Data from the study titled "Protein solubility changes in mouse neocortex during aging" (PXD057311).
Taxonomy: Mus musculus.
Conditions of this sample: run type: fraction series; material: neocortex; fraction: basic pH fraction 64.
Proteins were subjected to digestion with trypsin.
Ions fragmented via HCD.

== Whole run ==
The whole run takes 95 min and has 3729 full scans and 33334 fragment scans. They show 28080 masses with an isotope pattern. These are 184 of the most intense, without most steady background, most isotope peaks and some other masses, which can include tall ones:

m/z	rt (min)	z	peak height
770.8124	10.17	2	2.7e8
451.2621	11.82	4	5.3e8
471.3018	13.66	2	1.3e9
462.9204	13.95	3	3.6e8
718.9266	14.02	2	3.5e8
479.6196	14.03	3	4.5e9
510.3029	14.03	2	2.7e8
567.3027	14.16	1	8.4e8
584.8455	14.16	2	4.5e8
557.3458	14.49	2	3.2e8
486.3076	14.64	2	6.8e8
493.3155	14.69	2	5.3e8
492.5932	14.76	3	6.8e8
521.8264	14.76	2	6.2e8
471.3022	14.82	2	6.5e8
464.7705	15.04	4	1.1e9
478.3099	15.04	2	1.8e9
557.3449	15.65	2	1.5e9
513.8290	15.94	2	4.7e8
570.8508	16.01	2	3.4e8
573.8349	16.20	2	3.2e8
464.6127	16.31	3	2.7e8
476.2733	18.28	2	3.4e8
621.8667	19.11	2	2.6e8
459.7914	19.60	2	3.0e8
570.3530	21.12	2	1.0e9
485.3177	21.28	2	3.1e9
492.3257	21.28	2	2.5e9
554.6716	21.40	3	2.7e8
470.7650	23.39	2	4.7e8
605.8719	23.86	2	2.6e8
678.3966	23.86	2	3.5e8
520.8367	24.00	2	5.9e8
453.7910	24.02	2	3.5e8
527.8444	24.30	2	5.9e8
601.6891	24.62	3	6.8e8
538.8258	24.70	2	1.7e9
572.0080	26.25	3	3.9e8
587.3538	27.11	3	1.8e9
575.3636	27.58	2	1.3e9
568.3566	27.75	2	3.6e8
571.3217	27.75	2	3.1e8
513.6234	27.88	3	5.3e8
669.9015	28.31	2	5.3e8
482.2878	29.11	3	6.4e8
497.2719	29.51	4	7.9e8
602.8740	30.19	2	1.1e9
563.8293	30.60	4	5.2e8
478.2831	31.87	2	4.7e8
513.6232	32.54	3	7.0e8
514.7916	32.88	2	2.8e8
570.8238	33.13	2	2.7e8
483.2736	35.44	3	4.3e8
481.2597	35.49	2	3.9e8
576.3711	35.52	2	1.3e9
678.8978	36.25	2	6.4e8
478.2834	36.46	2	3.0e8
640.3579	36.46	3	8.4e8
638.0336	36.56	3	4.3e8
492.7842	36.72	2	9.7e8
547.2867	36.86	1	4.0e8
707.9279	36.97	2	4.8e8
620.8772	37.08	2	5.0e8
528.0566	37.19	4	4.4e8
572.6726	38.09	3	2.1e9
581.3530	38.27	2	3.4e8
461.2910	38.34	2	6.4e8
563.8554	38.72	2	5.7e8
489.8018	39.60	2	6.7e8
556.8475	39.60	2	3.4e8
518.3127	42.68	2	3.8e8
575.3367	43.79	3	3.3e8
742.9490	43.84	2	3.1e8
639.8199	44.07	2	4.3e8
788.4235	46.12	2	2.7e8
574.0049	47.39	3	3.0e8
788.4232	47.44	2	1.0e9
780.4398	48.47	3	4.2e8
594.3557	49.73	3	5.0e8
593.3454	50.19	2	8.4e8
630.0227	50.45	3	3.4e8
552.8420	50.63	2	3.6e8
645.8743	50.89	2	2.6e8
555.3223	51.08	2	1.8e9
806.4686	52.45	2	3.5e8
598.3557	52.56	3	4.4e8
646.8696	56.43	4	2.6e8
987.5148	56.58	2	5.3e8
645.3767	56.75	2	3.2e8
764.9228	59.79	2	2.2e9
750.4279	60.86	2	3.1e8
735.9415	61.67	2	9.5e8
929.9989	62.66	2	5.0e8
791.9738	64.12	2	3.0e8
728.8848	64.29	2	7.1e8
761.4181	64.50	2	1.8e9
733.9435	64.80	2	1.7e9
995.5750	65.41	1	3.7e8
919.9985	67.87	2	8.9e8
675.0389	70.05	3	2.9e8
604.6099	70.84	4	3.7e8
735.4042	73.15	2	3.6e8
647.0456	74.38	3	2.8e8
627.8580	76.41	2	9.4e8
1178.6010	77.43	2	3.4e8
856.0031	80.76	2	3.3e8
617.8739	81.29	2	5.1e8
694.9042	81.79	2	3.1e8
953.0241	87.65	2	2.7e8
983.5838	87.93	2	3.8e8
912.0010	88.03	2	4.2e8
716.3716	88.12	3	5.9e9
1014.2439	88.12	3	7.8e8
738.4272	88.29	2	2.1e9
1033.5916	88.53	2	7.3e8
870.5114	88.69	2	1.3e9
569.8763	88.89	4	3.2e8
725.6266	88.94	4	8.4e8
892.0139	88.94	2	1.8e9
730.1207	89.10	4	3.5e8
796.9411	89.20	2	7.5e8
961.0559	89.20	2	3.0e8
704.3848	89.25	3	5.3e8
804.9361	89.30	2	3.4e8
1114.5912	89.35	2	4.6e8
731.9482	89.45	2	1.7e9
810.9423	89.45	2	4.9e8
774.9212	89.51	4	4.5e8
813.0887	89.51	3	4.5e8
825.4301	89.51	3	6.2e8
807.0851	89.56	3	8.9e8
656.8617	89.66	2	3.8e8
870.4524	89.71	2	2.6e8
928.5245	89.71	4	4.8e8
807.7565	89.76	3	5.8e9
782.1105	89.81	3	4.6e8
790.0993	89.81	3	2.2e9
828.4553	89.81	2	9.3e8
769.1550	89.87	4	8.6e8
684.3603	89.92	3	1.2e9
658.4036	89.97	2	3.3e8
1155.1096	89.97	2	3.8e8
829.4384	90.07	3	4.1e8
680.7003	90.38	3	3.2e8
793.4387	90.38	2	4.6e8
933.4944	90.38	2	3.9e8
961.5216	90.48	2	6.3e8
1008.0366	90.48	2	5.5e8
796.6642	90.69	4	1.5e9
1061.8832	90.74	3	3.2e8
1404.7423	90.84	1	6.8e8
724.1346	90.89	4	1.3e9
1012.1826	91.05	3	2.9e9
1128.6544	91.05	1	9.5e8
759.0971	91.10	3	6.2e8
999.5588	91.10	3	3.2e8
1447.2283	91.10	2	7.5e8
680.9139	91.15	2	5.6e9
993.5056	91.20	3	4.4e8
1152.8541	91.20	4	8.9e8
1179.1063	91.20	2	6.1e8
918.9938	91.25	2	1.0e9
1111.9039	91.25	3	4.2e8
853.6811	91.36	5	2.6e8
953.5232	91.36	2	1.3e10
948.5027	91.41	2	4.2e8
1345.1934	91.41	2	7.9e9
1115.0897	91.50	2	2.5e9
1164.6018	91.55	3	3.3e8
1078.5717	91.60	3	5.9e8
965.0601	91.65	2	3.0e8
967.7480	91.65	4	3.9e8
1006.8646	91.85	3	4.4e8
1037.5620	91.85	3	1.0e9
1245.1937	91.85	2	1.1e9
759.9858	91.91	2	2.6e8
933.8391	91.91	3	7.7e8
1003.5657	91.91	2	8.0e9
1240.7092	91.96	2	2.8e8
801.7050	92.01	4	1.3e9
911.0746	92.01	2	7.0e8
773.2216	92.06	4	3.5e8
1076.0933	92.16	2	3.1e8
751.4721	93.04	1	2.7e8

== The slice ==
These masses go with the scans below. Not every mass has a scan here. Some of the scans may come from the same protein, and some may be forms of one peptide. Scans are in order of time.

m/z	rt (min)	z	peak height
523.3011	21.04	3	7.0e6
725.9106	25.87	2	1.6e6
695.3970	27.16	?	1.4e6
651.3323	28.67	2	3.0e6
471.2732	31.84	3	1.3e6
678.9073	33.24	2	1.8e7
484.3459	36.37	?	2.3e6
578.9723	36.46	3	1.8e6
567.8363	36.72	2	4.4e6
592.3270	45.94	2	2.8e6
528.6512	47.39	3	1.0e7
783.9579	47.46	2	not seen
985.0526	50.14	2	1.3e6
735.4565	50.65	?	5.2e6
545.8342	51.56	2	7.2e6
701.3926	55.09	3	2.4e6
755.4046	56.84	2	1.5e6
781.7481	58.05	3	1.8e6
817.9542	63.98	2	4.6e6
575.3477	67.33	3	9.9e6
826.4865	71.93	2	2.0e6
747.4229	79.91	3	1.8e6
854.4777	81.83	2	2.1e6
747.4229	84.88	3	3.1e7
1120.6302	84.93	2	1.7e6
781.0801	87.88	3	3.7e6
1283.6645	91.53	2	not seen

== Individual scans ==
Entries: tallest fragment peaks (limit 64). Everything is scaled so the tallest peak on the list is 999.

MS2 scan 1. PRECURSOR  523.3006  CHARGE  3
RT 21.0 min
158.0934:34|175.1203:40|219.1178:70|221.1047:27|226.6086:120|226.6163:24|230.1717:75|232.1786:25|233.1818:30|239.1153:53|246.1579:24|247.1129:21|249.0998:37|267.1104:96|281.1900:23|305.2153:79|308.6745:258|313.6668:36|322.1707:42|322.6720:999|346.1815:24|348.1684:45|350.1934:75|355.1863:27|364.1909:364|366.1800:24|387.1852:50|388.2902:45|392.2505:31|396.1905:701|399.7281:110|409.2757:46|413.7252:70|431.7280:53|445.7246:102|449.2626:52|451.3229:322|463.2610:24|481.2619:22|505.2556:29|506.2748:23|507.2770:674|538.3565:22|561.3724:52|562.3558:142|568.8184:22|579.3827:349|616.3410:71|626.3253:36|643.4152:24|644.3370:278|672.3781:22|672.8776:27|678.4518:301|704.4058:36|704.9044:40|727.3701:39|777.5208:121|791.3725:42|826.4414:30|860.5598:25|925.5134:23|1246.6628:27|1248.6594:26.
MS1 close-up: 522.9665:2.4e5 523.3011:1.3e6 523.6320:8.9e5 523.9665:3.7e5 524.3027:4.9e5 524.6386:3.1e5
Peak labels:
219.1178 int M[+15.9949]V-CO
247.1129 int M[+15.9949]V
305.2153 whole tag
313.6668 b_3-H2O^2
322.6720 b_3^2
346.1815 int M[+15.9949]VV
387.1852 b_4-H2O^2
392.2505 b_1
396.1905 b_4^2
445.7246 b_5^2
451.3229 y_1
507.2770 b_2
561.3724 y_2-H2O
562.3558 y_2-NH3
579.3827 y_2
616.3410 a_3
626.3253 b_3-H2O
644.3370 b_3
678.4518 y_3
727.3701 b_4-CH4SO
777.5208 y_4
791.3725 b_4
826.4414 b_5-CH4SO
860.5598 y_5-CH4SO
925.5134 b_6-CH4SO
ID: [+304.2071]-SDHM[+15.9949]VVQK[+304.2071] 0.99

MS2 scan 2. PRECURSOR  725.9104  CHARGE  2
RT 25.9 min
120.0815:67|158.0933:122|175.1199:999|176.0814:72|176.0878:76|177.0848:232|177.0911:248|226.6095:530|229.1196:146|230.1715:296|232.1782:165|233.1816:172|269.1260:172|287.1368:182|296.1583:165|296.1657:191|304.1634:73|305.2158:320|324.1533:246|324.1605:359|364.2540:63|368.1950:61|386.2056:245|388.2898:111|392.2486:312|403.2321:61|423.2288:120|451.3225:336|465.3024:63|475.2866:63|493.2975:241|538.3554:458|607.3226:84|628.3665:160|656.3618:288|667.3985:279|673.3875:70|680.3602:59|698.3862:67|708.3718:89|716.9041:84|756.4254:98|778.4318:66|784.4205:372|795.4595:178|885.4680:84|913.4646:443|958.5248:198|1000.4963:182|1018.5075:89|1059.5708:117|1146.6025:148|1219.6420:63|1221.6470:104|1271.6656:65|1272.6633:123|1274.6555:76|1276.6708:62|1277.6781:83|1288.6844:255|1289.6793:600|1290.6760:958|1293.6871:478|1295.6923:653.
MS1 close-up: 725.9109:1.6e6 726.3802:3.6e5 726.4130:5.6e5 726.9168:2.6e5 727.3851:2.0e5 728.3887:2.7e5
Peak labels:
305.2158 whole tag
364.2540 a_1
392.2486 b_1
451.3225 y_1
465.3024 a_2
475.2866 b_2-H2O
493.2975 b_2
538.3554 y_2
628.3665 a_3
656.3618 b_3
667.3985 y_3
716.9041 p-H2O^2
756.4254 a_4
778.4318 y_4-NH3
784.4205 b_4
795.4595 y_4
885.4680 a_5
913.4646 b_5
958.5248 y_5
1000.4963 b_6
1059.5708 y_6
ID: [+304.2071]-STYQESK[+304.2071] 0.99

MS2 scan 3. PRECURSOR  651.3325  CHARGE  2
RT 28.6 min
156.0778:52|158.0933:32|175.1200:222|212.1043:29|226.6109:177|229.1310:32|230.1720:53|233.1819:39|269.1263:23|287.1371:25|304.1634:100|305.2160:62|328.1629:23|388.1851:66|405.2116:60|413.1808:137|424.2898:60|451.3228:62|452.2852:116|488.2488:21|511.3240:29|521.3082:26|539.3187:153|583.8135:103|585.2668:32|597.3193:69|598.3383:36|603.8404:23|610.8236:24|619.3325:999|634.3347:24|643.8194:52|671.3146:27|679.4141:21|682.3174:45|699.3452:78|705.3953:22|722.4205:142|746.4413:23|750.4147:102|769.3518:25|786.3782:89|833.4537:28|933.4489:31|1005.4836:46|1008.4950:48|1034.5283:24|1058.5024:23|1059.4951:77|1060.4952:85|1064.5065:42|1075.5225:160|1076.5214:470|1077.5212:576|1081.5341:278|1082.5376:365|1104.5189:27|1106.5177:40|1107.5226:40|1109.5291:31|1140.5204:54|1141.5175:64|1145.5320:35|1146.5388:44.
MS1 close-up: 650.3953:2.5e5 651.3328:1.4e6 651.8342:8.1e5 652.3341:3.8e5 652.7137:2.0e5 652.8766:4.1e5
Peak labels:
158.0933 y_1-NH3
175.1200 y_1
287.1371 y_2-NH3
304.1634 y_2
305.2160 whole tag
388.1851 y_3-NH3
405.2116 y_3
424.2898 a_1
452.2852 b_1
488.2488 y_4-CH4SO
511.3240 a_2
521.3082 b_2-H2O
539.3187 b_2
619.3325 p-CH4SO^2
699.3452 y_6-CH4SO
722.4205 a_4
750.4147 b_4
786.3782 y_7-CH4SO
833.4537 b_5-CH4SO
1109.5291 b_7-H2O
ID: [+304.2071]-FSPNM[+15.9949]TER 0.99

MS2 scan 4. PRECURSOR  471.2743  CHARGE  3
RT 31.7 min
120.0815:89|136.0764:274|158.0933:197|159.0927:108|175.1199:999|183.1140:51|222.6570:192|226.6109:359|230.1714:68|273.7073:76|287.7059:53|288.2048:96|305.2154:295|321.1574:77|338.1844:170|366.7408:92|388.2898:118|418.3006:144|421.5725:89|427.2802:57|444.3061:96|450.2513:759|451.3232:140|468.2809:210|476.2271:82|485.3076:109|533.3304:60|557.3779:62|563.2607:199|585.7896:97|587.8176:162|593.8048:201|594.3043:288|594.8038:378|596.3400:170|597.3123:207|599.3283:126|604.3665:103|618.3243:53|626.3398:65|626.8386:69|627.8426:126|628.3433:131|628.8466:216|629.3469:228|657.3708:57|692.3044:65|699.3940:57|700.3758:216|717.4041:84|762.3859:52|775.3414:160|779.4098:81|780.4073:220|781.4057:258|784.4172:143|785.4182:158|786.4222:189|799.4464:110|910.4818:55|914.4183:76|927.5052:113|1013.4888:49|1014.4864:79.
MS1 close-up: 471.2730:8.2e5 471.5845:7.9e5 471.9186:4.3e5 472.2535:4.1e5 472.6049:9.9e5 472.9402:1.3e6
Peak labels:
136.0764 immonium Y
158.0933 y_1-NH3
175.1199 y_1
222.6570 y_3^2
288.2048 y_2
305.2154 whole tag
427.2802 y_3-NH3
444.3061 y_3
468.2809 b_1
596.3400 b_2
599.3283 y_5-NH3
699.3940 y_6-H2O
700.3758 y_6-NH3
717.4041 y_6
799.4464 y_7-NH3
927.5052 y_8-NH3
ID: [+304.2071]-YQVTGDRLR 0.99

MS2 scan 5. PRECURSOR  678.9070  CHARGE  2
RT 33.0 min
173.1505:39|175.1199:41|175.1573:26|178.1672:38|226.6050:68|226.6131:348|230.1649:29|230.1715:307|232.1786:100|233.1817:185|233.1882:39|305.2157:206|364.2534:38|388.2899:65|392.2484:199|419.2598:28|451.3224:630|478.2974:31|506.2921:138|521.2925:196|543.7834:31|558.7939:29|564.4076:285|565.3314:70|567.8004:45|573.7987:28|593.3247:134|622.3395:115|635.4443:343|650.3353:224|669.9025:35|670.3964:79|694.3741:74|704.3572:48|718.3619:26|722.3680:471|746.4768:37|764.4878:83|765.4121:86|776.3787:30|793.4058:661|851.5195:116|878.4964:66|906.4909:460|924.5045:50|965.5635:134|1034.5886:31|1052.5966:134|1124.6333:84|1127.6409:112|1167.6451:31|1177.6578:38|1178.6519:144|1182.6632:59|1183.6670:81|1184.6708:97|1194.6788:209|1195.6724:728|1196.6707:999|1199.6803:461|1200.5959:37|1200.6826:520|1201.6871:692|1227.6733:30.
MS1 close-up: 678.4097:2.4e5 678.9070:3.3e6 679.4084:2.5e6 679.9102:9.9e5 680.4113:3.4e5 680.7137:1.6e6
Peak labels:
305.2157 whole tag
364.2534 a_1
392.2484 b_1
451.3224 y_1
478.2974 a_2
506.2921 b_2
564.4076 y_2
565.3314 a_3
593.3247 b_3
635.4443 y_3
669.9025 p-H2O^2
670.3964 p-NH3^2
694.3741 a_4
704.3572 b_4-H2O
722.3680 b_4
746.4768 y_4-H2O
764.4878 y_4
765.4121 a_5
776.3787 b_5-NH3
793.4058 b_5
851.5195 y_5
878.4964 a_6
906.4909 b_6
965.5635 y_6
ID: [+304.2071]-SNSEALK[+304.2071] 0.99

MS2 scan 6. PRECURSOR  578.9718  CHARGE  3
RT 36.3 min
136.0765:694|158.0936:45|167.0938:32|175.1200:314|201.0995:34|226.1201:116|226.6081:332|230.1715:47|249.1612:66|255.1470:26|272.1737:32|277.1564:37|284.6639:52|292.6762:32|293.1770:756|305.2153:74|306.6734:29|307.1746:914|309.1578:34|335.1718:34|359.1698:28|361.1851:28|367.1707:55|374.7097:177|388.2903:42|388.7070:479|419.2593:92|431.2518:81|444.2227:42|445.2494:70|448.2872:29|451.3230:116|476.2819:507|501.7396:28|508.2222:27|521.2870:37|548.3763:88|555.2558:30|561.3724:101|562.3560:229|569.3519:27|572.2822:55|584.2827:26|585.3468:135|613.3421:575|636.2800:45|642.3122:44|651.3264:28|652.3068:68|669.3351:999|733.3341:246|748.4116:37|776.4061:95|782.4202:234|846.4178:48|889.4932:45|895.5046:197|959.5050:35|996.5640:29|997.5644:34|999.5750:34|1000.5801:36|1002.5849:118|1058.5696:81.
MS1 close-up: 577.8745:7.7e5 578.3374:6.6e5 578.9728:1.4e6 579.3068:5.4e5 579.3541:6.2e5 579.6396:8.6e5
Peak labels:
136.0765 immonium Y
158.0936 y_1-NH3
175.1200 y_1
226.1201 int PQ
249.1612 int YI-CO
277.1564 int YI
305.2153 whole tag
307.1746 b_3^2
335.1718 y_6-CH4SO^2
361.1851 y_3
367.1707 y_6^2
388.7070 b_4^2
419.2593 b_1
444.2227 y_4-CH4SO
445.2494 b_5^2
448.2872 a_2
476.2819 b_2
508.2222 y_4
572.2822 y_5-CH4SO
585.3468 a_3
613.3421 b_3
636.2800 y_5
669.3351 y_6-CH4SO
733.3341 y_6
748.4116 a_4
776.4061 b_4
782.4202 y_7-CH4SO
846.4178 y_7
889.4932 b_5
895.5046 y_8-CH4SO
959.5050 y_8
1002.5849 b_6
1058.5696 y_9-CH4SO
ID: [+304.2071]-NGHYIIPQM[+15.9949]ADR 0.99

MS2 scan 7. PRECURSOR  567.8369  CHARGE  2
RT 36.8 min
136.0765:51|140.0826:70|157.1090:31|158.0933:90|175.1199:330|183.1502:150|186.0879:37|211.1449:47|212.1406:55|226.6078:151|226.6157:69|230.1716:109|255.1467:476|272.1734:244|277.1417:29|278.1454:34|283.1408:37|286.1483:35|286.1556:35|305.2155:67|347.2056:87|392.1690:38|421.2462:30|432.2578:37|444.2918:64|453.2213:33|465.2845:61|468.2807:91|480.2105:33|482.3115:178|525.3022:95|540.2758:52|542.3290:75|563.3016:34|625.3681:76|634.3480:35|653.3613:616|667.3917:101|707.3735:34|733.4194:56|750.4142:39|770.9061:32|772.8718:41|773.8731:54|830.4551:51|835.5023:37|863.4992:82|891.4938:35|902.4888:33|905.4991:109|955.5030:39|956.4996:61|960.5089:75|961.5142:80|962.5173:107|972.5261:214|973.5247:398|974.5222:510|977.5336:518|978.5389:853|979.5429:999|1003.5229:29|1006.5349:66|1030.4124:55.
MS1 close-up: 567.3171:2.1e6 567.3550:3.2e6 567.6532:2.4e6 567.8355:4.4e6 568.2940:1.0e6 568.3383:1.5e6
Peak labels:
136.0765 immonium Y
157.1090 y_1-H2O
158.0933 y_1-NH3
175.1199 y_1
255.1467 y_2-NH3
272.1734 y_2
283.1408 int GQP
305.2155 whole tag
465.2845 y_4-NH3
468.2807 b_1
482.3115 y_4
525.3022 b_2
625.3681 a_3
653.3613 b_3
667.3917 y_6
750.4142 b_4
835.5023 a_5
863.4992 b_5
ID: [+304.2071]-YGQPIPR 0.99

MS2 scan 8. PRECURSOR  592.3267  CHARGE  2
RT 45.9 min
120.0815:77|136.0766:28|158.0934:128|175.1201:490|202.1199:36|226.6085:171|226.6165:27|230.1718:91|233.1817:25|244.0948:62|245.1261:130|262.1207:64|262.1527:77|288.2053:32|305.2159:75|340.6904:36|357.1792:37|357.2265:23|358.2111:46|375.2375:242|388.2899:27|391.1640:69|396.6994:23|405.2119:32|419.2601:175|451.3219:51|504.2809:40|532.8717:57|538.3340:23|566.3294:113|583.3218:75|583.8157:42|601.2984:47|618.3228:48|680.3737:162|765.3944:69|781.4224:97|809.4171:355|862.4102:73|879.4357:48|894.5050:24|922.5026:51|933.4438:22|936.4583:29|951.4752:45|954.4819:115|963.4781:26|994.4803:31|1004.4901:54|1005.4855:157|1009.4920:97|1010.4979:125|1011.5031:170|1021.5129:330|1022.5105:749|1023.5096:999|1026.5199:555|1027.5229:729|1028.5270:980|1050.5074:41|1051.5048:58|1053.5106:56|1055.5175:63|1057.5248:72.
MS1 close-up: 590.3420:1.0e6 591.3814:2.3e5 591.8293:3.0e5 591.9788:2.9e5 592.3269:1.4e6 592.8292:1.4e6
Peak labels:
120.0815 immonium F
158.0934 y_1-NH3
175.1201 y_1
245.1261 y_2-NH3
262.1527 y_2
305.2159 whole tag
357.1792 int NEL
357.2265 y_3-H2O
358.2111 y_3-NH3
375.2375 y_3
391.1640 int FNE
419.2601 b_1
504.2809 y_4
538.3340 a_2
566.3294 b_2
583.3218 p-H2O^2
583.8157 p-NH3^2
601.2984 y_5-NH3
618.3228 y_5
680.3737 b_3
765.3944 y_6
781.4224 a_4
809.4171 b_4
894.5050 a_5
922.5026 b_5
ID: [+304.2071]-NFNELSR 0.99

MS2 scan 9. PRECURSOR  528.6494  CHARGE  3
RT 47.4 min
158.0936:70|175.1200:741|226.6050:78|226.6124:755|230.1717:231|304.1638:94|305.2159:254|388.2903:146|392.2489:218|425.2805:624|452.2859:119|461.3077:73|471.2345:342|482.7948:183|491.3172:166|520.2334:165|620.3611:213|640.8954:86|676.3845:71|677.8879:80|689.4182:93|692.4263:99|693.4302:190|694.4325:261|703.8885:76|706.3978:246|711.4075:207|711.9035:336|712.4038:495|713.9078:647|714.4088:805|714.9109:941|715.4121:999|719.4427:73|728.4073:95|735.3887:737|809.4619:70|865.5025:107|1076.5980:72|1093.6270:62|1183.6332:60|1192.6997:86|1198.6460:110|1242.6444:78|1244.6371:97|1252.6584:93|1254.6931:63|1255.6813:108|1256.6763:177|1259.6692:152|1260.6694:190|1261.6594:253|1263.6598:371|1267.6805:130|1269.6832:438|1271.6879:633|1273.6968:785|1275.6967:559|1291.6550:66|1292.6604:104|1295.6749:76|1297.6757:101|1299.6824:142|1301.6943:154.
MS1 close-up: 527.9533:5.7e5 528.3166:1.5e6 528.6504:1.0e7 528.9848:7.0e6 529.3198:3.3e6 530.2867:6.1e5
Peak labels:
158.0936 y_1-NH3
175.1200 y_1
304.1638 y_2
305.2159 whole tag
392.2489 b_1
425.2805 y_4^2
482.7948 y_5^2
491.3172 b_2
620.3611 b_3
640.8954 b_6^2
719.4427 y_3-NH3
735.3887 b_4
1076.5980 y_6-NH3
1093.6270 y_6
1192.6997 y_7
ID: [+304.2071]-SVEDLK[+304.2071]ER 0.99

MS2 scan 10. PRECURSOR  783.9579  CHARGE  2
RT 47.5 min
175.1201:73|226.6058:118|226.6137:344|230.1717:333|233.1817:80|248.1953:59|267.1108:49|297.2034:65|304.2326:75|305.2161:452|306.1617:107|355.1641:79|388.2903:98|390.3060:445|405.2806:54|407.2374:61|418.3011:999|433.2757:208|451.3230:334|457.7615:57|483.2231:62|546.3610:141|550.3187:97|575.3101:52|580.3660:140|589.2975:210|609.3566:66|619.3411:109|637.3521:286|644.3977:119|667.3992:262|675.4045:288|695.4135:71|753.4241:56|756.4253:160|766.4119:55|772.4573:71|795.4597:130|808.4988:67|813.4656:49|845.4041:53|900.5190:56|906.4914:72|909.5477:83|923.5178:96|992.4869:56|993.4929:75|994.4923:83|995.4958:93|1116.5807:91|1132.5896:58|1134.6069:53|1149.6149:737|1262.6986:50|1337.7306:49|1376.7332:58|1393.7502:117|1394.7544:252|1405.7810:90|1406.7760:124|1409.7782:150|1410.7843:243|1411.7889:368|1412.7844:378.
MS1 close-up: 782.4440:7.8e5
Peak labels:
305.2161 whole tag
355.1641 int PEQ
390.3060 a_1
418.3011 b_1
451.3230 y_1
483.2231 int PEQQ
575.3101 y_7^2
580.3660 y_2
644.3977 b_3
667.3992 y_3
772.4573 b_4
795.4597 y_4
900.5190 b_5
906.4914 y_5-NH3
923.5178 y_5
1132.5896 y_7-NH3
1149.6149 y_7
ID: [+304.2071]-LPEQQSEK[+304.2071] 0.99

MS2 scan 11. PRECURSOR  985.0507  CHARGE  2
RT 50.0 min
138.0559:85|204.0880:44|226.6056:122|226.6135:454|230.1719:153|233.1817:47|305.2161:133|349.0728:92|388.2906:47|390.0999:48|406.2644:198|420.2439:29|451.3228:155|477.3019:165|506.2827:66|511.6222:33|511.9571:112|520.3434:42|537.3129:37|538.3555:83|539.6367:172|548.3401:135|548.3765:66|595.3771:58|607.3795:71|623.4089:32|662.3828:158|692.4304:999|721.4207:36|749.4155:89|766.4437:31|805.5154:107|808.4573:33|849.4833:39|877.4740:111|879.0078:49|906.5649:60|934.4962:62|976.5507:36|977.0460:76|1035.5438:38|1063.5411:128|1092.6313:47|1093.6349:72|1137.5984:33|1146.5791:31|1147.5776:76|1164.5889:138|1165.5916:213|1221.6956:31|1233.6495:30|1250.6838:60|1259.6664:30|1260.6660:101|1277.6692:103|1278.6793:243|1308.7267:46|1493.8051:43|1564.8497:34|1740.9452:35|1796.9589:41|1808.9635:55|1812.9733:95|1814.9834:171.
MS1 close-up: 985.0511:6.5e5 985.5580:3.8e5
Peak labels:
305.2161 whole tag
406.2644 b_1
451.3228 y_1
477.3019 b_2
520.3434 a_3
538.3555 y_2
548.3401 b_3
595.3771 y_3
662.3828 b_4
692.4304 y_4
721.4207 a_5
749.4155 b_5
805.5154 y_5
849.4833 a_6
877.4740 b_6
906.5649 y_6
934.4962 b_7
1035.5438 a_8
1063.5411 b_8
1092.6313 y_8
1146.5791 b_9-H2O
1164.5889 b_9
1259.6664 b_10-H2O
1277.6692 b_10
ID: [+304.2071]-TAANSQGETLPGSK[+304.2071] 0.99

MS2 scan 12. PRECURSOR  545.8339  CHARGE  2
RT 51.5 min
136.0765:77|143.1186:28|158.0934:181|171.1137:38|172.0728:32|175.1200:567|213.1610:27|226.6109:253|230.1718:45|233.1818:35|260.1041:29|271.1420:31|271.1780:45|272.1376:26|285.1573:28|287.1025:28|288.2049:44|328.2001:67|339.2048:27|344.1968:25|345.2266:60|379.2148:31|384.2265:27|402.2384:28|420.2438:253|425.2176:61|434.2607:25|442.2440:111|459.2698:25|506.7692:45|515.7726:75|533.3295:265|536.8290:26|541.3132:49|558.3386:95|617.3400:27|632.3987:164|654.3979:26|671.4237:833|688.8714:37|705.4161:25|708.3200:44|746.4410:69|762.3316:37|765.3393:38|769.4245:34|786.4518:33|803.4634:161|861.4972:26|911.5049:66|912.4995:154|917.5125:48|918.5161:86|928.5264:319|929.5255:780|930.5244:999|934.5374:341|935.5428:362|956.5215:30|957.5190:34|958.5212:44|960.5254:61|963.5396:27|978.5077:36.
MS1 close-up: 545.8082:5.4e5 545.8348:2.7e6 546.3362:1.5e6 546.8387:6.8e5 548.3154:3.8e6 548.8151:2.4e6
Peak labels:
158.0934 y_1-NH3
175.1200 y_1
271.1420 int VNG
271.1780 y_2-NH3
285.1573 int NGL
288.2049 y_2
328.2001 y_3-NH3
345.2266 y_3
384.2265 int IVNG
420.2438 b_1
442.2440 y_4-NH3
459.2698 y_4
533.3295 b_2
536.8290 p-H2O^2
541.3132 y_5-NH3
558.3386 y_5
632.3987 b_3
654.3979 y_6-NH3
671.4237 y_6
746.4410 b_4
803.4634 b_5
ID: [+304.2071]-DIVNGLR 0.99

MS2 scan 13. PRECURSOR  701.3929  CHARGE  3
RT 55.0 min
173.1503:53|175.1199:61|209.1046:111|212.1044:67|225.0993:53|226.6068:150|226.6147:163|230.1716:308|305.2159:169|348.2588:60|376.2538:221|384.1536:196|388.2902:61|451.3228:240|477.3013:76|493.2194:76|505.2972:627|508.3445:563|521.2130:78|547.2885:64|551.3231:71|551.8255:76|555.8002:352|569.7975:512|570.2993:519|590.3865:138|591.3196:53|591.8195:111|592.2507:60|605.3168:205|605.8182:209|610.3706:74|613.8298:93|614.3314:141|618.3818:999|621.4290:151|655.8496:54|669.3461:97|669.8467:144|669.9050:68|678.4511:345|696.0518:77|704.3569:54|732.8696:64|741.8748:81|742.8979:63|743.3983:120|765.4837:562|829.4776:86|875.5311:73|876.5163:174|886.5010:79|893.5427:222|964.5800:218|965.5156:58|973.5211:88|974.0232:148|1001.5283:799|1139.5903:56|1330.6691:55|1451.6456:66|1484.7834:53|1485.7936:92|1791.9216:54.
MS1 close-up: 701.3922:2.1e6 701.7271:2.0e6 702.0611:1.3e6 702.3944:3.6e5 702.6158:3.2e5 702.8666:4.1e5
Peak labels:
209.1046 int HA
212.1044 int PN
305.2159 whole tag
348.2588 a_1
376.2538 b_1
384.1536 int PNGD
451.3228 y_1
477.3013 a_2
505.2972 b_2
508.3445 y_2
521.2130 int PNGDH
551.3231 y_8^2
551.8255 y_8^2 13C
569.7975 b_8^2
570.2993 b_8^2 13C
590.3865 a_3
592.2507 int PNGDHA
605.3168 b_9^2
605.8182 b_9^2 13C
618.3818 b_3
621.4290 y_3
669.3461 b_10^2
669.8467 b_10^2 13C
678.4511 y_4
742.8979 y_12^2
765.4837 y_5
829.4776 b_5
875.5311 y_6-H2O
876.5163 y_6-NH3
886.5010 b_6
893.5427 y_6
964.5800 y_7
1001.5283 b_7
1484.7834 y_12
1485.7936 y_12 13C
ID: [+304.2071]-AELPNGDHAQSGLGK[+304.2071] 0.99

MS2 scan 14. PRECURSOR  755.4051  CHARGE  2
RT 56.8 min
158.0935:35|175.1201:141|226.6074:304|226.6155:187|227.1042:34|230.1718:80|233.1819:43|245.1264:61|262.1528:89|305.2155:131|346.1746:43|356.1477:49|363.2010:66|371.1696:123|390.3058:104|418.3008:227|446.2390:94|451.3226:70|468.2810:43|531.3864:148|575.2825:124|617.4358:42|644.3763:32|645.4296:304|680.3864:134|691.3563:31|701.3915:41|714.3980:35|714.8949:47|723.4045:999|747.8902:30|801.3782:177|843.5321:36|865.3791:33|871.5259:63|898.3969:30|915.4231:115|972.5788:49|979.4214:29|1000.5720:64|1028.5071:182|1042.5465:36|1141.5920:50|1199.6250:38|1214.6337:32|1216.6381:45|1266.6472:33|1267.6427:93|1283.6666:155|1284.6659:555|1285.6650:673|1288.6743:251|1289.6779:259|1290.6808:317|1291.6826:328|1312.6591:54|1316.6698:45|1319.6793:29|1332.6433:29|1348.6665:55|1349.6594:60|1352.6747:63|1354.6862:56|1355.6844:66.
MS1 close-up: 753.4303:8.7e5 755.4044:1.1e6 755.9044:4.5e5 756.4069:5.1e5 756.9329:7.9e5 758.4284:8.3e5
Peak labels:
158.0935 y_1-NH3
175.1201 y_1
245.1264 y_2-NH3
262.1528 y_2
305.2155 whole tag
346.1746 y_3-NH3
363.2010 y_3
390.3058 a_1
418.3008 b_1
446.2390 y_4-CH4SO
531.3864 b_2
575.2825 y_5-CH4SO
617.4358 a_3
645.4296 b_3
723.4045 p-CH4SO^2
801.3782 y_7-CH4SO
843.5321 a_5
865.3791 y_7
871.5259 b_5
915.4231 y_8-CH4SO
972.5788 a_6
979.4214 y_8
1000.5720 b_6
1028.5071 y_9-CH4SO
ID: [+304.2071]-LLNPEEM[+15.9949]TSR 0.99

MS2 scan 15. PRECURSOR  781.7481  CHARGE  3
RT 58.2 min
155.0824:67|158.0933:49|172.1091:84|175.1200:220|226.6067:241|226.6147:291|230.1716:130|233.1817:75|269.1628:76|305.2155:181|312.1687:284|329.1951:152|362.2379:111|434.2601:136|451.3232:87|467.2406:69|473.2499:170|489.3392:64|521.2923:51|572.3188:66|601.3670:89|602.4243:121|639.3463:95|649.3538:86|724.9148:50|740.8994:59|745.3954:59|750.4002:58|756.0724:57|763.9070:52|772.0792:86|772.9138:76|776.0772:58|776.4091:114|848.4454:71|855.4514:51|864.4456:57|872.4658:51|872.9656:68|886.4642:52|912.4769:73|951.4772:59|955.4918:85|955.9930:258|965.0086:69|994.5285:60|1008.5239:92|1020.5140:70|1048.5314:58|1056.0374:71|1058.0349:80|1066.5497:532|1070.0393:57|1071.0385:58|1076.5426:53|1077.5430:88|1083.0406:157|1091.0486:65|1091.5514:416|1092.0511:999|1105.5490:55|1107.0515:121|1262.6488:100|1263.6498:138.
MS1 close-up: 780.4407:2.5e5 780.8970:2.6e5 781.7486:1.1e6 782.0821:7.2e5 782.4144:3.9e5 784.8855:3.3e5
Peak labels:
158.0933 y_1-NH3
175.1200 y_1
305.2155 whole tag
312.1687 y_3-NH3
329.1951 y_3
434.2601 b_1
473.2499 y_5
521.2923 b_2
572.3188 y_6
639.3463 b_9^2
649.3538 b_3
750.4002 b_4
776.0772 p-NH3^3
776.4091 p-NH3^3 13C
855.4514 y_8
864.4456 b_5
886.4642 b_14^2
912.4769 y_9
951.4772 b_6
955.4918 y_19^2
955.9930 b_16-NH3^2
1048.5314 y_11-H2O
1066.5497 y_11
1076.5426 b_19-NH3^2
1262.6488 y_13-NH3
1263.6498 y_13-NH3 13C
ID: [+304.2071]-ESQTNSLGRPGGPWVGSPGR 0.99

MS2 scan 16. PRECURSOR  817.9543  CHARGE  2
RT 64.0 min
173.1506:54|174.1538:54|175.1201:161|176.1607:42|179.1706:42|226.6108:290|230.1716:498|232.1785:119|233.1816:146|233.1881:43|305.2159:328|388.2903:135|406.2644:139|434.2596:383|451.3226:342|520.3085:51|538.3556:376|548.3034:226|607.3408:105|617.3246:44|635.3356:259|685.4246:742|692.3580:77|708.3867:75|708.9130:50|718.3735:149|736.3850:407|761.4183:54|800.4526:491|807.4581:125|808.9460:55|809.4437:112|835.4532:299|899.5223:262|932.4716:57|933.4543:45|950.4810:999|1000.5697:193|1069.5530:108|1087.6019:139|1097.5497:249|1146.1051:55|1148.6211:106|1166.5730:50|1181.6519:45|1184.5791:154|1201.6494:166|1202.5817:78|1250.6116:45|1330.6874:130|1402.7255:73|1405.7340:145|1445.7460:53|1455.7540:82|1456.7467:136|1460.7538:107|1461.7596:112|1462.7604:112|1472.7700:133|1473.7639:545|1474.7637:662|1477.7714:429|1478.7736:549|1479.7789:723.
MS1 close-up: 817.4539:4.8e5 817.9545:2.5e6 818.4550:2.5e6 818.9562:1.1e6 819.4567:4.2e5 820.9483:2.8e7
Peak labels:
305.2159 whole tag
406.2644 a_1
434.2596 b_1
451.3226 y_1
520.3085 a_2
538.3556 y_2
548.3034 b_2
607.3408 a_3
617.3246 b_3-H2O
635.3356 b_3
685.4246 y_3
708.3867 a_4
718.3735 b_4-H2O
736.3850 b_4
800.4526 y_4
807.4581 a_5
808.9460 p-H2O^2
809.4437 p-NH3^2
835.4532 b_5
899.5223 y_5
932.4716 b_6-H2O
933.4543 b_6-NH3
950.4810 b_6
1000.5697 y_6
1069.5530 a_7
1087.6019 y_7
1097.5497 b_7
1166.5730 b_8-H2O
1184.5791 b_8
1201.6494 y_8
ID: [+304.2071]-ENSTVDFSK[+304.2071] 0.99

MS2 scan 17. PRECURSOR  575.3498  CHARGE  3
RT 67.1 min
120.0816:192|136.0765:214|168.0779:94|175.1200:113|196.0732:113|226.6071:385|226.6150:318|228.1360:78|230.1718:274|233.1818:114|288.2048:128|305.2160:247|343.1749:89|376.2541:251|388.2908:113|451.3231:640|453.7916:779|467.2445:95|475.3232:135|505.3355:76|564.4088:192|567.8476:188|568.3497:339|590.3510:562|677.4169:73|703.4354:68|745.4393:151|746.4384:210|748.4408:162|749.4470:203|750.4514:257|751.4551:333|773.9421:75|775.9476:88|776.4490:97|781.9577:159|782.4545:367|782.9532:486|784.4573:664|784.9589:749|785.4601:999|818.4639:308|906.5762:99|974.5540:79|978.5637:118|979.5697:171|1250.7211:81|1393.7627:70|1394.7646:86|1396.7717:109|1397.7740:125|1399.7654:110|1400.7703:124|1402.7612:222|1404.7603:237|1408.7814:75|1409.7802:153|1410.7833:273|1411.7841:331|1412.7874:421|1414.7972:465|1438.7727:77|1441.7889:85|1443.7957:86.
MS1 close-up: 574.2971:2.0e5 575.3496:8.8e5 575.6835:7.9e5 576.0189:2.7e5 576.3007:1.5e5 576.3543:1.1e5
Peak labels:
305.2160 whole tag
343.1749 int GER
376.2541 b_1
451.3231 y_1
453.7916 y_5^2
475.3232 b_2
564.4088 y_2
567.8476 y_7^2
590.3510 b_3
703.4354 b_4
818.4639 b_5
906.5762 y_5
ID: [+304.2071]-AVDIDGERIK[+304.2071] 0.99

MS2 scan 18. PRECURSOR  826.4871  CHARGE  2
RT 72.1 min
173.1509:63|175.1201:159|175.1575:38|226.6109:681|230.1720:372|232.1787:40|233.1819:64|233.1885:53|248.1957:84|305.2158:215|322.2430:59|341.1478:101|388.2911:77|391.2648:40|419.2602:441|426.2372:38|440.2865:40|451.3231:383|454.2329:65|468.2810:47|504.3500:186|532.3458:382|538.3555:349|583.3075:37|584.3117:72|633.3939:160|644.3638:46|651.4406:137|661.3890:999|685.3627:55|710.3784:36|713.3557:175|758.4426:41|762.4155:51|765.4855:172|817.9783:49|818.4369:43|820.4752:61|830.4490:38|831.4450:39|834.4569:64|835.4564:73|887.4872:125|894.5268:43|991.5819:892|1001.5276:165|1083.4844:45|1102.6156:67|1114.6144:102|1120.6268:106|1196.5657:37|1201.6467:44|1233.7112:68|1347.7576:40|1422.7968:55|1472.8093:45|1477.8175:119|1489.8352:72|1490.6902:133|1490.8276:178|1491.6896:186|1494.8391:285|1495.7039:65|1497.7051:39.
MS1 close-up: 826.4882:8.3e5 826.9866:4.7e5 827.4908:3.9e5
Peak labels:
305.2158 whole tag
341.1478 int PEN
391.2648 a_1
419.2602 b_1
451.3231 y_1
454.2329 int PENL
504.3500 a_2
532.3458 b_2
538.3555 y_2
633.3939 a_3
644.3638 b_3-NH3
651.4406 y_3
661.3890 b_3
758.4426 b_4
765.4855 y_4
817.9783 p-NH3^2
887.4872 b_5
894.5268 y_5
991.5819 y_6
1001.5276 b_6
1102.6156 y_7-H2O
1114.6144 b_7
1120.6268 y_7
1201.6467 b_8
1233.7112 y_8
ID: [+304.2071]-NLEPENLSK[+304.2071] 0.99

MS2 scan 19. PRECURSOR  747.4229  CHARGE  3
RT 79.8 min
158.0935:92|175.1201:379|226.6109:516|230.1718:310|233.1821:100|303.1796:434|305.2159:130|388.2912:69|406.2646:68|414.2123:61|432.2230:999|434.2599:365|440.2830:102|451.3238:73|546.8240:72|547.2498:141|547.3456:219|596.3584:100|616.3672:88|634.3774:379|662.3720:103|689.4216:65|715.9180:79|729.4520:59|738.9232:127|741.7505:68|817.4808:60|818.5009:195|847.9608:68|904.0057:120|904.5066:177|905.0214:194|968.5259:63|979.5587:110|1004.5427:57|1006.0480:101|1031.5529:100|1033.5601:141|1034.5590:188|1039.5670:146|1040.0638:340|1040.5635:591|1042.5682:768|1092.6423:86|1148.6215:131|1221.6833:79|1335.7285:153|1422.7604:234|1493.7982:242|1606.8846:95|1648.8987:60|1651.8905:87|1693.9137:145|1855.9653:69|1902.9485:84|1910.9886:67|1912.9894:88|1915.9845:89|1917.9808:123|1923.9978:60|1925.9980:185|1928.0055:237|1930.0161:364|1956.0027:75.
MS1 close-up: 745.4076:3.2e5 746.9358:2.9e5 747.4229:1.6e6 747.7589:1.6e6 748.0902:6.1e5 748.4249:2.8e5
Peak labels:
158.0935 y_1-NH3
175.1201 y_1
303.1796 y_3
305.2159 whole tag
406.2646 a_1
414.2123 y_4-H2O
432.2230 y_4
434.2599 b_1
546.8240 y_7^2
547.2498 y_5
547.3456 b_2
616.3672 b_3-H2O
634.3774 b_3
729.4520 b_4-H2O
741.7505 p-NH3^3
818.5009 b_5
904.0057 y_14^2
904.5066 y_14^2 13C
905.0214 b_11^2
979.5587 y_6
1092.6423 y_7
1148.6215 b_8
1221.6833 y_8
1335.7285 y_9
1422.7604 y_10
1493.7982 y_11
1606.8846 y_12
1693.9137 y_13
ID: [+304.2071]-ELSLASNELK[+304.2071]DEGAR 0.99

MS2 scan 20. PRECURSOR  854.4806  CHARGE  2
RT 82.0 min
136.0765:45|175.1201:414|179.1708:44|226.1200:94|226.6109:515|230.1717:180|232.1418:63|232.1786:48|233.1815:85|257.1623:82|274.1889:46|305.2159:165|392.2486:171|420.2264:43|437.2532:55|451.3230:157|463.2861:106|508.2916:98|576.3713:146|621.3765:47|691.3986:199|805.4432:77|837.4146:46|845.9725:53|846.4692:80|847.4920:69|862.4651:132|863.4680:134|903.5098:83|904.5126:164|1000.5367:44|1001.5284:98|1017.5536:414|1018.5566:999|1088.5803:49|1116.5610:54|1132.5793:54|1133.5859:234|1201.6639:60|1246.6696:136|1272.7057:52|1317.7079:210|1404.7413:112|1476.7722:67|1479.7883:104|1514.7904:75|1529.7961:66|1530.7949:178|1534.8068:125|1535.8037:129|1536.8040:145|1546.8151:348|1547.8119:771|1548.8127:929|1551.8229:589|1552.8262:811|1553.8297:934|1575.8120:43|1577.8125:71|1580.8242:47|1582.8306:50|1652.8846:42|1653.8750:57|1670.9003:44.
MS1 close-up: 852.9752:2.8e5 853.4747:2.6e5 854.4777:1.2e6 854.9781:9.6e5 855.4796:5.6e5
Peak labels:
136.0765 immonium Y
175.1201 y_1
257.1623 y_2-NH3
274.1889 y_2
305.2159 whole tag
392.2486 b_1
420.2264 y_3-NH3
437.2532 y_3
463.2861 b_2
508.2916 y_4
576.3713 b_3
621.3765 y_5
691.3986 b_4
805.4432 b_5
862.4651 b_6
863.4680 b_6 13C
903.5098 y_8
1017.5536 y_9
1132.5793 y_10
ID: [+304.2071]-SALDNGPQIAYVR 0.99

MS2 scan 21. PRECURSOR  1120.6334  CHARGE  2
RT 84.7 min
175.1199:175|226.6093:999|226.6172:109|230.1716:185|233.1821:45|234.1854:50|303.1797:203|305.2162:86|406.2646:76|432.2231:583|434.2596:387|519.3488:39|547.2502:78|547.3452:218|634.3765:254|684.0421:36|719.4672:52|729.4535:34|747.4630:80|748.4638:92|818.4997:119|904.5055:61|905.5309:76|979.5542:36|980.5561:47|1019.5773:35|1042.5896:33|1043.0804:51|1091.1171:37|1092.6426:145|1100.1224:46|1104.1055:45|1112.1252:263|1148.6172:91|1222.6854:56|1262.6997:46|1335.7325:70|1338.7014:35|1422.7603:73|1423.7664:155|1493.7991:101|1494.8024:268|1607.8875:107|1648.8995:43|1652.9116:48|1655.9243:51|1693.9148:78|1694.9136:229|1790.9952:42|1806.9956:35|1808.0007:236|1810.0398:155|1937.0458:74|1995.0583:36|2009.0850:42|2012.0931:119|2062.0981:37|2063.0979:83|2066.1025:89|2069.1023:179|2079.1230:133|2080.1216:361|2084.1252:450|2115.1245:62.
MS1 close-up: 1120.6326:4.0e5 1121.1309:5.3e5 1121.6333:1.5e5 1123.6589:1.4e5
The same neutral mass as scan 19, at another charge, but 5 min later. Shared peaks include that scan's y_4, y_5, y_6, y_7, y_9, y_10, y_11 and y_13.
Peak labels:
175.1199 y_1
303.1797 y_3
305.2162 whole tag
406.2646 a_1
432.2231 y_4
434.2596 b_1
519.3488 a_2
547.2502 y_5
547.3452 b_2
634.3765 b_3
719.4672 a_4
729.4535 b_4-H2O
747.4630 b_4
818.4997 b_5
905.5309 b_6
979.5542 y_6
1019.5773 b_7
1092.6426 y_7
1112.1252 p-NH3^2
1148.6172 b_8
1335.7325 y_9
1422.7603 y_10
1493.7991 y_11
1693.9148 y_13
1806.9956 y_14
ID: [+304.2071]-ELSLASNELK[+304.2071]DEGAR 0.99

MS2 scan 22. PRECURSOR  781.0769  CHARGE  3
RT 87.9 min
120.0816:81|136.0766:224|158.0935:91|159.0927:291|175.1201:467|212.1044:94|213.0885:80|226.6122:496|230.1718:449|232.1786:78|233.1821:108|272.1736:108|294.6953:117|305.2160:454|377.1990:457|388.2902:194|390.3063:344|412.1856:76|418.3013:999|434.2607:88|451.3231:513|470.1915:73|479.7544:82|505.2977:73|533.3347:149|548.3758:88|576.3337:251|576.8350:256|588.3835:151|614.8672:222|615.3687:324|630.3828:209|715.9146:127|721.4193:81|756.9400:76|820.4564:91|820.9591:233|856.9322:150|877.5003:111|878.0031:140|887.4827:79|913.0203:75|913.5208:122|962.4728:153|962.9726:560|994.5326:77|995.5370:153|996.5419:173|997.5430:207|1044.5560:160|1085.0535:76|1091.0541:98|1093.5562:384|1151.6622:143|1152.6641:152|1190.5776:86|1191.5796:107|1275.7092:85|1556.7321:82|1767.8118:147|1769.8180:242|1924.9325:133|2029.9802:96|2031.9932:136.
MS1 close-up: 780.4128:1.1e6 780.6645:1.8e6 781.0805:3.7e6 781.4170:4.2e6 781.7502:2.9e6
Peak labels:
158.0935 y_1-NH3
175.1201 y_1
305.2160 whole tag
377.1990 y_3
390.3063 a_1
418.3013 b_1
470.1915 int PDQE
576.3337 y_8^2
576.8350 y_8^2 13C
630.3828 b_3
887.4827 b_5
962.4728 y_15^2
1151.6622 y_8
1152.6641 y_8 13C
1190.5776 b_8
1191.5796 b_8 13C
ID: [+304.2071]-LPDQEMGDGK[+304.2071]GLDMAR 0.90

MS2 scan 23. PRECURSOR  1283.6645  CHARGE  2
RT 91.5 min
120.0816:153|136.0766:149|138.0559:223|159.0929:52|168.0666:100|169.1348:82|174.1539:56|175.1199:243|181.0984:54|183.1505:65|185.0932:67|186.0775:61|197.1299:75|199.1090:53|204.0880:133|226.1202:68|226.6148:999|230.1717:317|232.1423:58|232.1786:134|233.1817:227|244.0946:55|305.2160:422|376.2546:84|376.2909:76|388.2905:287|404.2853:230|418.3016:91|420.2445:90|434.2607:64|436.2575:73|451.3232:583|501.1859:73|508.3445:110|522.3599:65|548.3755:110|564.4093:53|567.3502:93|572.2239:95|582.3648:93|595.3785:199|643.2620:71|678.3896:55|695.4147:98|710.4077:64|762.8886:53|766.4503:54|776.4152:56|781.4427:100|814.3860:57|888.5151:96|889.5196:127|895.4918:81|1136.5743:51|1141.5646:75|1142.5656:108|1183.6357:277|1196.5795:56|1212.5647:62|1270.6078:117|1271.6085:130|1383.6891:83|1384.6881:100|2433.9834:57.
Peak labels:
120.0816 immonium F
136.0766 immonium Y
244.0946 int ADG
305.2160 whole tag
376.2909 a_1
404.2853 b_1
451.3232 y_1
567.3502 b_2
595.3785 y_3
678.3896 b_3-NH3
695.4147 b_3
710.4077 y_4
766.4503 b_4
781.4427 y_5
895.4918 b_5
1141.5646 b_7
1183.6357 y_9
1270.6078 b_8
1271.6085 b_8 13C
1383.6891 b_9
1384.6881 b_9 13C
ID: [+304.2071]-VYQAEMDELPSAFADGSK[+304.2071] 0.99

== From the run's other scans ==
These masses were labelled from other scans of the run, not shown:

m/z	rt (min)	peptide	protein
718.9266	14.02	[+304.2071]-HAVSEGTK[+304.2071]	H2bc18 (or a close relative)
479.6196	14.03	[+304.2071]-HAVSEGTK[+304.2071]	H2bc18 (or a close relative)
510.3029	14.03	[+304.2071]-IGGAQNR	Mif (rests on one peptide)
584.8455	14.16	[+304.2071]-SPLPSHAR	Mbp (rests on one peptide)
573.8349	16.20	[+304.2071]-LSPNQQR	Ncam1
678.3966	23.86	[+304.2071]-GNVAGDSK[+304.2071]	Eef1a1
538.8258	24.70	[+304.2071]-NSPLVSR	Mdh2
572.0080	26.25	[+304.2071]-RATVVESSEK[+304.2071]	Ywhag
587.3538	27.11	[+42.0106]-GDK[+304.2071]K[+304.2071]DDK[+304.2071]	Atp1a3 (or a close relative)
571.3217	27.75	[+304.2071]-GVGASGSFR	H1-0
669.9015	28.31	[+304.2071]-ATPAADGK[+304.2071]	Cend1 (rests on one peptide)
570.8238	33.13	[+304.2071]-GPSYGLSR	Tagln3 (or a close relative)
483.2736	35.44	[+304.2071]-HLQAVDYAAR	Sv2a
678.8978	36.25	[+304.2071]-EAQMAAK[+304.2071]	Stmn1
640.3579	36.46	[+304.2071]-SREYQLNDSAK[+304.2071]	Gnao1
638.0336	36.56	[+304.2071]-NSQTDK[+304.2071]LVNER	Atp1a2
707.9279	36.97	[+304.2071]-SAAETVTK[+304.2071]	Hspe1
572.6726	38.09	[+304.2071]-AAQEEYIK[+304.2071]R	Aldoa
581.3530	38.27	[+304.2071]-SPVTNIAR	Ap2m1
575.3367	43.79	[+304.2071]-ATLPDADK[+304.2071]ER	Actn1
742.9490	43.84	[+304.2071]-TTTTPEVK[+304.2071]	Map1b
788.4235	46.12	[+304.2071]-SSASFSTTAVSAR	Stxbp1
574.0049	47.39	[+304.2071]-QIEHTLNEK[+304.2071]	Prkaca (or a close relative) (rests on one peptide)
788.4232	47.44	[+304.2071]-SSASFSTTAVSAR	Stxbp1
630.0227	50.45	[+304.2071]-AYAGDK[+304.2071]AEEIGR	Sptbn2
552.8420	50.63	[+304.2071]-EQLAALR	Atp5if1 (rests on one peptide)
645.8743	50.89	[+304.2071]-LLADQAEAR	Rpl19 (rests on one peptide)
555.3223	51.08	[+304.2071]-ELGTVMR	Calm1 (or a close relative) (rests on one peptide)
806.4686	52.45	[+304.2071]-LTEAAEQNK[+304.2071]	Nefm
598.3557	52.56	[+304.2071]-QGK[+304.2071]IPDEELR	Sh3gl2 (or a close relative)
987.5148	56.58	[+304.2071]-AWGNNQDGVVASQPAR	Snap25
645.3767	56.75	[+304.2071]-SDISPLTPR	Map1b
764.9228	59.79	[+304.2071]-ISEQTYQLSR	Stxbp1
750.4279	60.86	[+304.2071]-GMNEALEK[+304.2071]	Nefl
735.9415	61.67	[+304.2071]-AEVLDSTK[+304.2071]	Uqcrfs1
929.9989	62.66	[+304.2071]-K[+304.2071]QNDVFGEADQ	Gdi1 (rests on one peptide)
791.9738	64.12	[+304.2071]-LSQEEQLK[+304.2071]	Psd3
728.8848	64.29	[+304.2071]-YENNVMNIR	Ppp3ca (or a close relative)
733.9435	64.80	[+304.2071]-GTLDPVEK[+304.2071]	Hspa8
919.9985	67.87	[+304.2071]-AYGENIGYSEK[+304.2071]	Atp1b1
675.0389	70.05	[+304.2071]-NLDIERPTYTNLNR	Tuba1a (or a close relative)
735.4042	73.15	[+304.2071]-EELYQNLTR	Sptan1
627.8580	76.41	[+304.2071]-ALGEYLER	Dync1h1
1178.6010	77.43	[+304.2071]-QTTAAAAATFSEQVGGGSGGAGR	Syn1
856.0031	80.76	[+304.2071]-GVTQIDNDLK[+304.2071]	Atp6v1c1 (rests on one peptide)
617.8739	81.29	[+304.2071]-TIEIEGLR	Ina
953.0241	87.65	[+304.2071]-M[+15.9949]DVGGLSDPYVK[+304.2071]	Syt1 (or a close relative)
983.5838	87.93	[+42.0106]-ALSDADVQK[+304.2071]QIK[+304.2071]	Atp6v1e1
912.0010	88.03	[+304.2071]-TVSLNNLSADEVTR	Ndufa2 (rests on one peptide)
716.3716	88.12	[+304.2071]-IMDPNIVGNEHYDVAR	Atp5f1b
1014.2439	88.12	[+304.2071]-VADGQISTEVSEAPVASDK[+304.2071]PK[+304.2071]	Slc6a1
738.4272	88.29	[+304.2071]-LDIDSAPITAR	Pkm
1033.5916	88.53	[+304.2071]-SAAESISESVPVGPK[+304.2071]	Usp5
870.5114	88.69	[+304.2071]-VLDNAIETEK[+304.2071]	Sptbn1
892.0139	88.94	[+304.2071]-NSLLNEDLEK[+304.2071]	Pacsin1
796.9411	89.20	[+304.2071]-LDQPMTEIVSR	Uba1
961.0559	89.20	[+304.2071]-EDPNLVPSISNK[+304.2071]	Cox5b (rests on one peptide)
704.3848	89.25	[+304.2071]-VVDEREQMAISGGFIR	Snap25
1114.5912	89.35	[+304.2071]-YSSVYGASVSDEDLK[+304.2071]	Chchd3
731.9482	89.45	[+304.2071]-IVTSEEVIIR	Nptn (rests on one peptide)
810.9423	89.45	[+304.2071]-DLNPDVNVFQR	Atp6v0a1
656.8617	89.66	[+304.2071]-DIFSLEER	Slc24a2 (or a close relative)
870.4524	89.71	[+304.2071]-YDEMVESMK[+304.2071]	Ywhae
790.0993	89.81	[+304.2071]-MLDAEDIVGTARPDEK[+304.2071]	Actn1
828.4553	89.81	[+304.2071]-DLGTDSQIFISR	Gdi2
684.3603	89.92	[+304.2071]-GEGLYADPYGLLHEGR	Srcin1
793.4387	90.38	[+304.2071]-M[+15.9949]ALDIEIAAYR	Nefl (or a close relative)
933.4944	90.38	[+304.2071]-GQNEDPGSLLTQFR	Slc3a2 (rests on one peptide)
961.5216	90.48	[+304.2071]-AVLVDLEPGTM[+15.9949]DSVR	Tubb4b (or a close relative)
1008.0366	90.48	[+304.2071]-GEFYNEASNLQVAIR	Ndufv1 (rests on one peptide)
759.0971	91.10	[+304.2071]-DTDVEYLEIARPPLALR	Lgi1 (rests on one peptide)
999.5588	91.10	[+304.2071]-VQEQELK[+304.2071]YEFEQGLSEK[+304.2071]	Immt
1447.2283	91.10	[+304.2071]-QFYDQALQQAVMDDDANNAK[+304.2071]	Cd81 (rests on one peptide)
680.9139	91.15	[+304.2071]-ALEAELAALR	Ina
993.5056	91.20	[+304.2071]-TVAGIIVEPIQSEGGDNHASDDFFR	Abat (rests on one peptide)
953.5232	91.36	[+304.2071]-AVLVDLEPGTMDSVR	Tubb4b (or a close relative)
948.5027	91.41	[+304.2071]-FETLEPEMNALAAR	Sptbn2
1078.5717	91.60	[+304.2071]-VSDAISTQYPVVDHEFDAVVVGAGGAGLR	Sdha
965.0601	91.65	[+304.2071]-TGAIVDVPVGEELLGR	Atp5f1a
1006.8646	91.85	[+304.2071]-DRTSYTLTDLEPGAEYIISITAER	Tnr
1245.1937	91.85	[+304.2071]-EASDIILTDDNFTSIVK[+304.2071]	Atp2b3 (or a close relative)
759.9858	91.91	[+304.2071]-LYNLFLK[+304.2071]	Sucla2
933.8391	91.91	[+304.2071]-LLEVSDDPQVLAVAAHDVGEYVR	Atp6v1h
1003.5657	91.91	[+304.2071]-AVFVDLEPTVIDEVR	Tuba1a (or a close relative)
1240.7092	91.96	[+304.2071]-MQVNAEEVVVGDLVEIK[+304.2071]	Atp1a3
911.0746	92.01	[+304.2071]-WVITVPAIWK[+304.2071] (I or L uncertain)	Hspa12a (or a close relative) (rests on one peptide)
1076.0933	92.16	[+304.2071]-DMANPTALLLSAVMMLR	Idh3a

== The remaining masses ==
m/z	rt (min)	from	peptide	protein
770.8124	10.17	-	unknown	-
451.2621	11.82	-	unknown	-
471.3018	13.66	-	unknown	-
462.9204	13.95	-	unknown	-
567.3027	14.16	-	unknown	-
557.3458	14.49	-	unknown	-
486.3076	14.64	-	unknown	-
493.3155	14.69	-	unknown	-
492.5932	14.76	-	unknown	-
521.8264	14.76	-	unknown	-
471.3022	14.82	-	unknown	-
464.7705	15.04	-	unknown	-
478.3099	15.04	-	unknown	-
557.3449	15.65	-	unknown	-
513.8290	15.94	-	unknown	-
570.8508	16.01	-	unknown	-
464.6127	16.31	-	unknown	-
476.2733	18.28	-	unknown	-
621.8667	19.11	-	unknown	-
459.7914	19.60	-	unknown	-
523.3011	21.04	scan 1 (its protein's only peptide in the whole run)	[+304.2071]-SDHM[+15.9949]VVQK[+304.2071]	Ap3b2 (rests on one peptide)
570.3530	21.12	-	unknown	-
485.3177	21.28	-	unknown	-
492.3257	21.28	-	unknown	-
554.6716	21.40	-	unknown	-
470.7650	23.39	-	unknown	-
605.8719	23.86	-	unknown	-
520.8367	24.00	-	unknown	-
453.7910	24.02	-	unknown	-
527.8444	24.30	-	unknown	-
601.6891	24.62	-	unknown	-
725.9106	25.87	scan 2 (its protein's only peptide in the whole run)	[+304.2071]-STYQESK[+304.2071]	Pdzd2 (rests on one peptide)
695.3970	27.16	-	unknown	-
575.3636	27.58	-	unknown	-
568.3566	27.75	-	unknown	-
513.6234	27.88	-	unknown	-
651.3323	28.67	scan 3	[+304.2071]-FSPNM[+15.9949]TER	Pi4ka
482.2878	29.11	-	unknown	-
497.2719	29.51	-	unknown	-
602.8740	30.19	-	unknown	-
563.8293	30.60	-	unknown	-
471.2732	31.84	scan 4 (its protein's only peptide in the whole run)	[+304.2071]-YQVTGDRLR	Dcps (rests on one peptide)
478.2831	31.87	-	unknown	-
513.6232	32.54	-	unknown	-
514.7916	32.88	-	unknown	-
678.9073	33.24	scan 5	[+304.2071]-SNSEALK[+304.2071]	Mink1
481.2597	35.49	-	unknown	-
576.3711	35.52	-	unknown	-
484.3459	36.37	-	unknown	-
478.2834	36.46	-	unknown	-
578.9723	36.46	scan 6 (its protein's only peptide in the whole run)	[+304.2071]-NGHYIIPQM[+15.9949]ADR	Git1 (rests on one peptide)
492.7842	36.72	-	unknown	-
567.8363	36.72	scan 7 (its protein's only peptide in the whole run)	[+304.2071]-YGQPIPR	Tph2 (rests on one peptide)
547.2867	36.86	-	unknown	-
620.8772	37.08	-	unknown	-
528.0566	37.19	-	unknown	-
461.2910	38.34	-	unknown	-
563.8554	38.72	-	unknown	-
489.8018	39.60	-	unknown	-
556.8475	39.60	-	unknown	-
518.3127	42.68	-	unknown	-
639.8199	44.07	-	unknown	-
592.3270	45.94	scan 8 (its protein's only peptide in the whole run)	[+304.2071]-NFNELSR	Fbxo31 (rests on one peptide)
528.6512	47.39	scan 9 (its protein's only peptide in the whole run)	[+304.2071]-SVEDLK[+304.2071]ER	Dmap1 (rests on one peptide)
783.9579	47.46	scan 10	[+304.2071]-LPEQQSEK[+304.2071]	Arfgef2
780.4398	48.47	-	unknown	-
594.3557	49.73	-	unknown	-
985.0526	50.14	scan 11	[+304.2071]-TAANSQGETLPGSK[+304.2071]	Armcx4
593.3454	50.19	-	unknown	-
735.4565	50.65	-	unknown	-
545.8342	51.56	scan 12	[+304.2071]-DIVNGLR	Capzb
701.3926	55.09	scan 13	[+304.2071]-AELPNGDHAQSGLGK[+304.2071]	Arfgef2
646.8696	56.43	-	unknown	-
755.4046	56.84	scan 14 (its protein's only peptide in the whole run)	[+304.2071]-LLNPEEM[+15.9949]TSR	Prmt8 (rests on one peptide)
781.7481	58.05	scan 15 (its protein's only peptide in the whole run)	[+304.2071]-ESQTNSLGRPGGPWVGSPGR	Arhgef25 (rests on one peptide)
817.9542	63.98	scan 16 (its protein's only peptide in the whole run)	[+304.2071]-ENSTVDFSK[+304.2071]	Slc4a7 (or a close relative) (rests on one peptide)
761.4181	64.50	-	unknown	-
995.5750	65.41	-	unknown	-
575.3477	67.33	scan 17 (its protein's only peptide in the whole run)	[+304.2071]-AVDIDGERIK[+304.2071]	Rab33b (rests on one peptide)
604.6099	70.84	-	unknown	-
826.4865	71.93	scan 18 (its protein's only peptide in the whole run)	[+304.2071]-NLEPENLSK[+304.2071]	Mttp (rests on one peptide)
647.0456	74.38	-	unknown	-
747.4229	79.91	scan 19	[+304.2071]-ELSLASNELK[+304.2071]DEGAR	Rnh1
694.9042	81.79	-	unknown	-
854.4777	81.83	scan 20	[+304.2071]-SALDNGPQIAYVR	Itch
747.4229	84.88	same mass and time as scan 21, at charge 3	[+304.2071]-ELSLASNELK[+304.2071]DEGAR	Rnh1
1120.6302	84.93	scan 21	[+304.2071]-ELSLASNELK[+304.2071]DEGAR	Rnh1
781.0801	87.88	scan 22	[+304.2071]-LPDQEMGDGK[+304.2071]GLDMAR	Arfgef2
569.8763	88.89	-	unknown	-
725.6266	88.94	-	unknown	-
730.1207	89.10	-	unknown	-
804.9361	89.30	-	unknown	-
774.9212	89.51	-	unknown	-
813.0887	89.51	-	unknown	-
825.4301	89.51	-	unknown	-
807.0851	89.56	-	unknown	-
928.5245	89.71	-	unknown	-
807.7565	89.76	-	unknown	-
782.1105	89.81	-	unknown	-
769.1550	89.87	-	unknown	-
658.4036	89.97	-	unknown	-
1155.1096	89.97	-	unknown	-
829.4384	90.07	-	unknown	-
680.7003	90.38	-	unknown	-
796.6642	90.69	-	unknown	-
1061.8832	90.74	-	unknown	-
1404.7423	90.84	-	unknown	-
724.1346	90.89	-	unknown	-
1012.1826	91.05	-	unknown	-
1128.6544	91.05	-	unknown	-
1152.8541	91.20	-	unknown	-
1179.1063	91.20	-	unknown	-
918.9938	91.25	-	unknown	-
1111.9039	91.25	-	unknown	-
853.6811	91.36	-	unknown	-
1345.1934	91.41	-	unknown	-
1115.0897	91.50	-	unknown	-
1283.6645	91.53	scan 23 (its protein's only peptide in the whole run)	[+304.2071]-VYQAEMDELPSAFADGSK[+304.2071]	Rgma (rests on one peptide)
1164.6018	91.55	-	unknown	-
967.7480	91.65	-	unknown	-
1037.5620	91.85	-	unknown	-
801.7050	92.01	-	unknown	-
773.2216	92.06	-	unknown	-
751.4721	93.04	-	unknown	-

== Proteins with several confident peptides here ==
- Scans 10, 13 and 22: 3 peptides of Brefeldin A-inhibited guanine nucleotide-exchange protein 2 (Arfgef2, A2A5R2). These scans cover residues 248-262, 603-618 and 1394-1401 of its 1792 residues.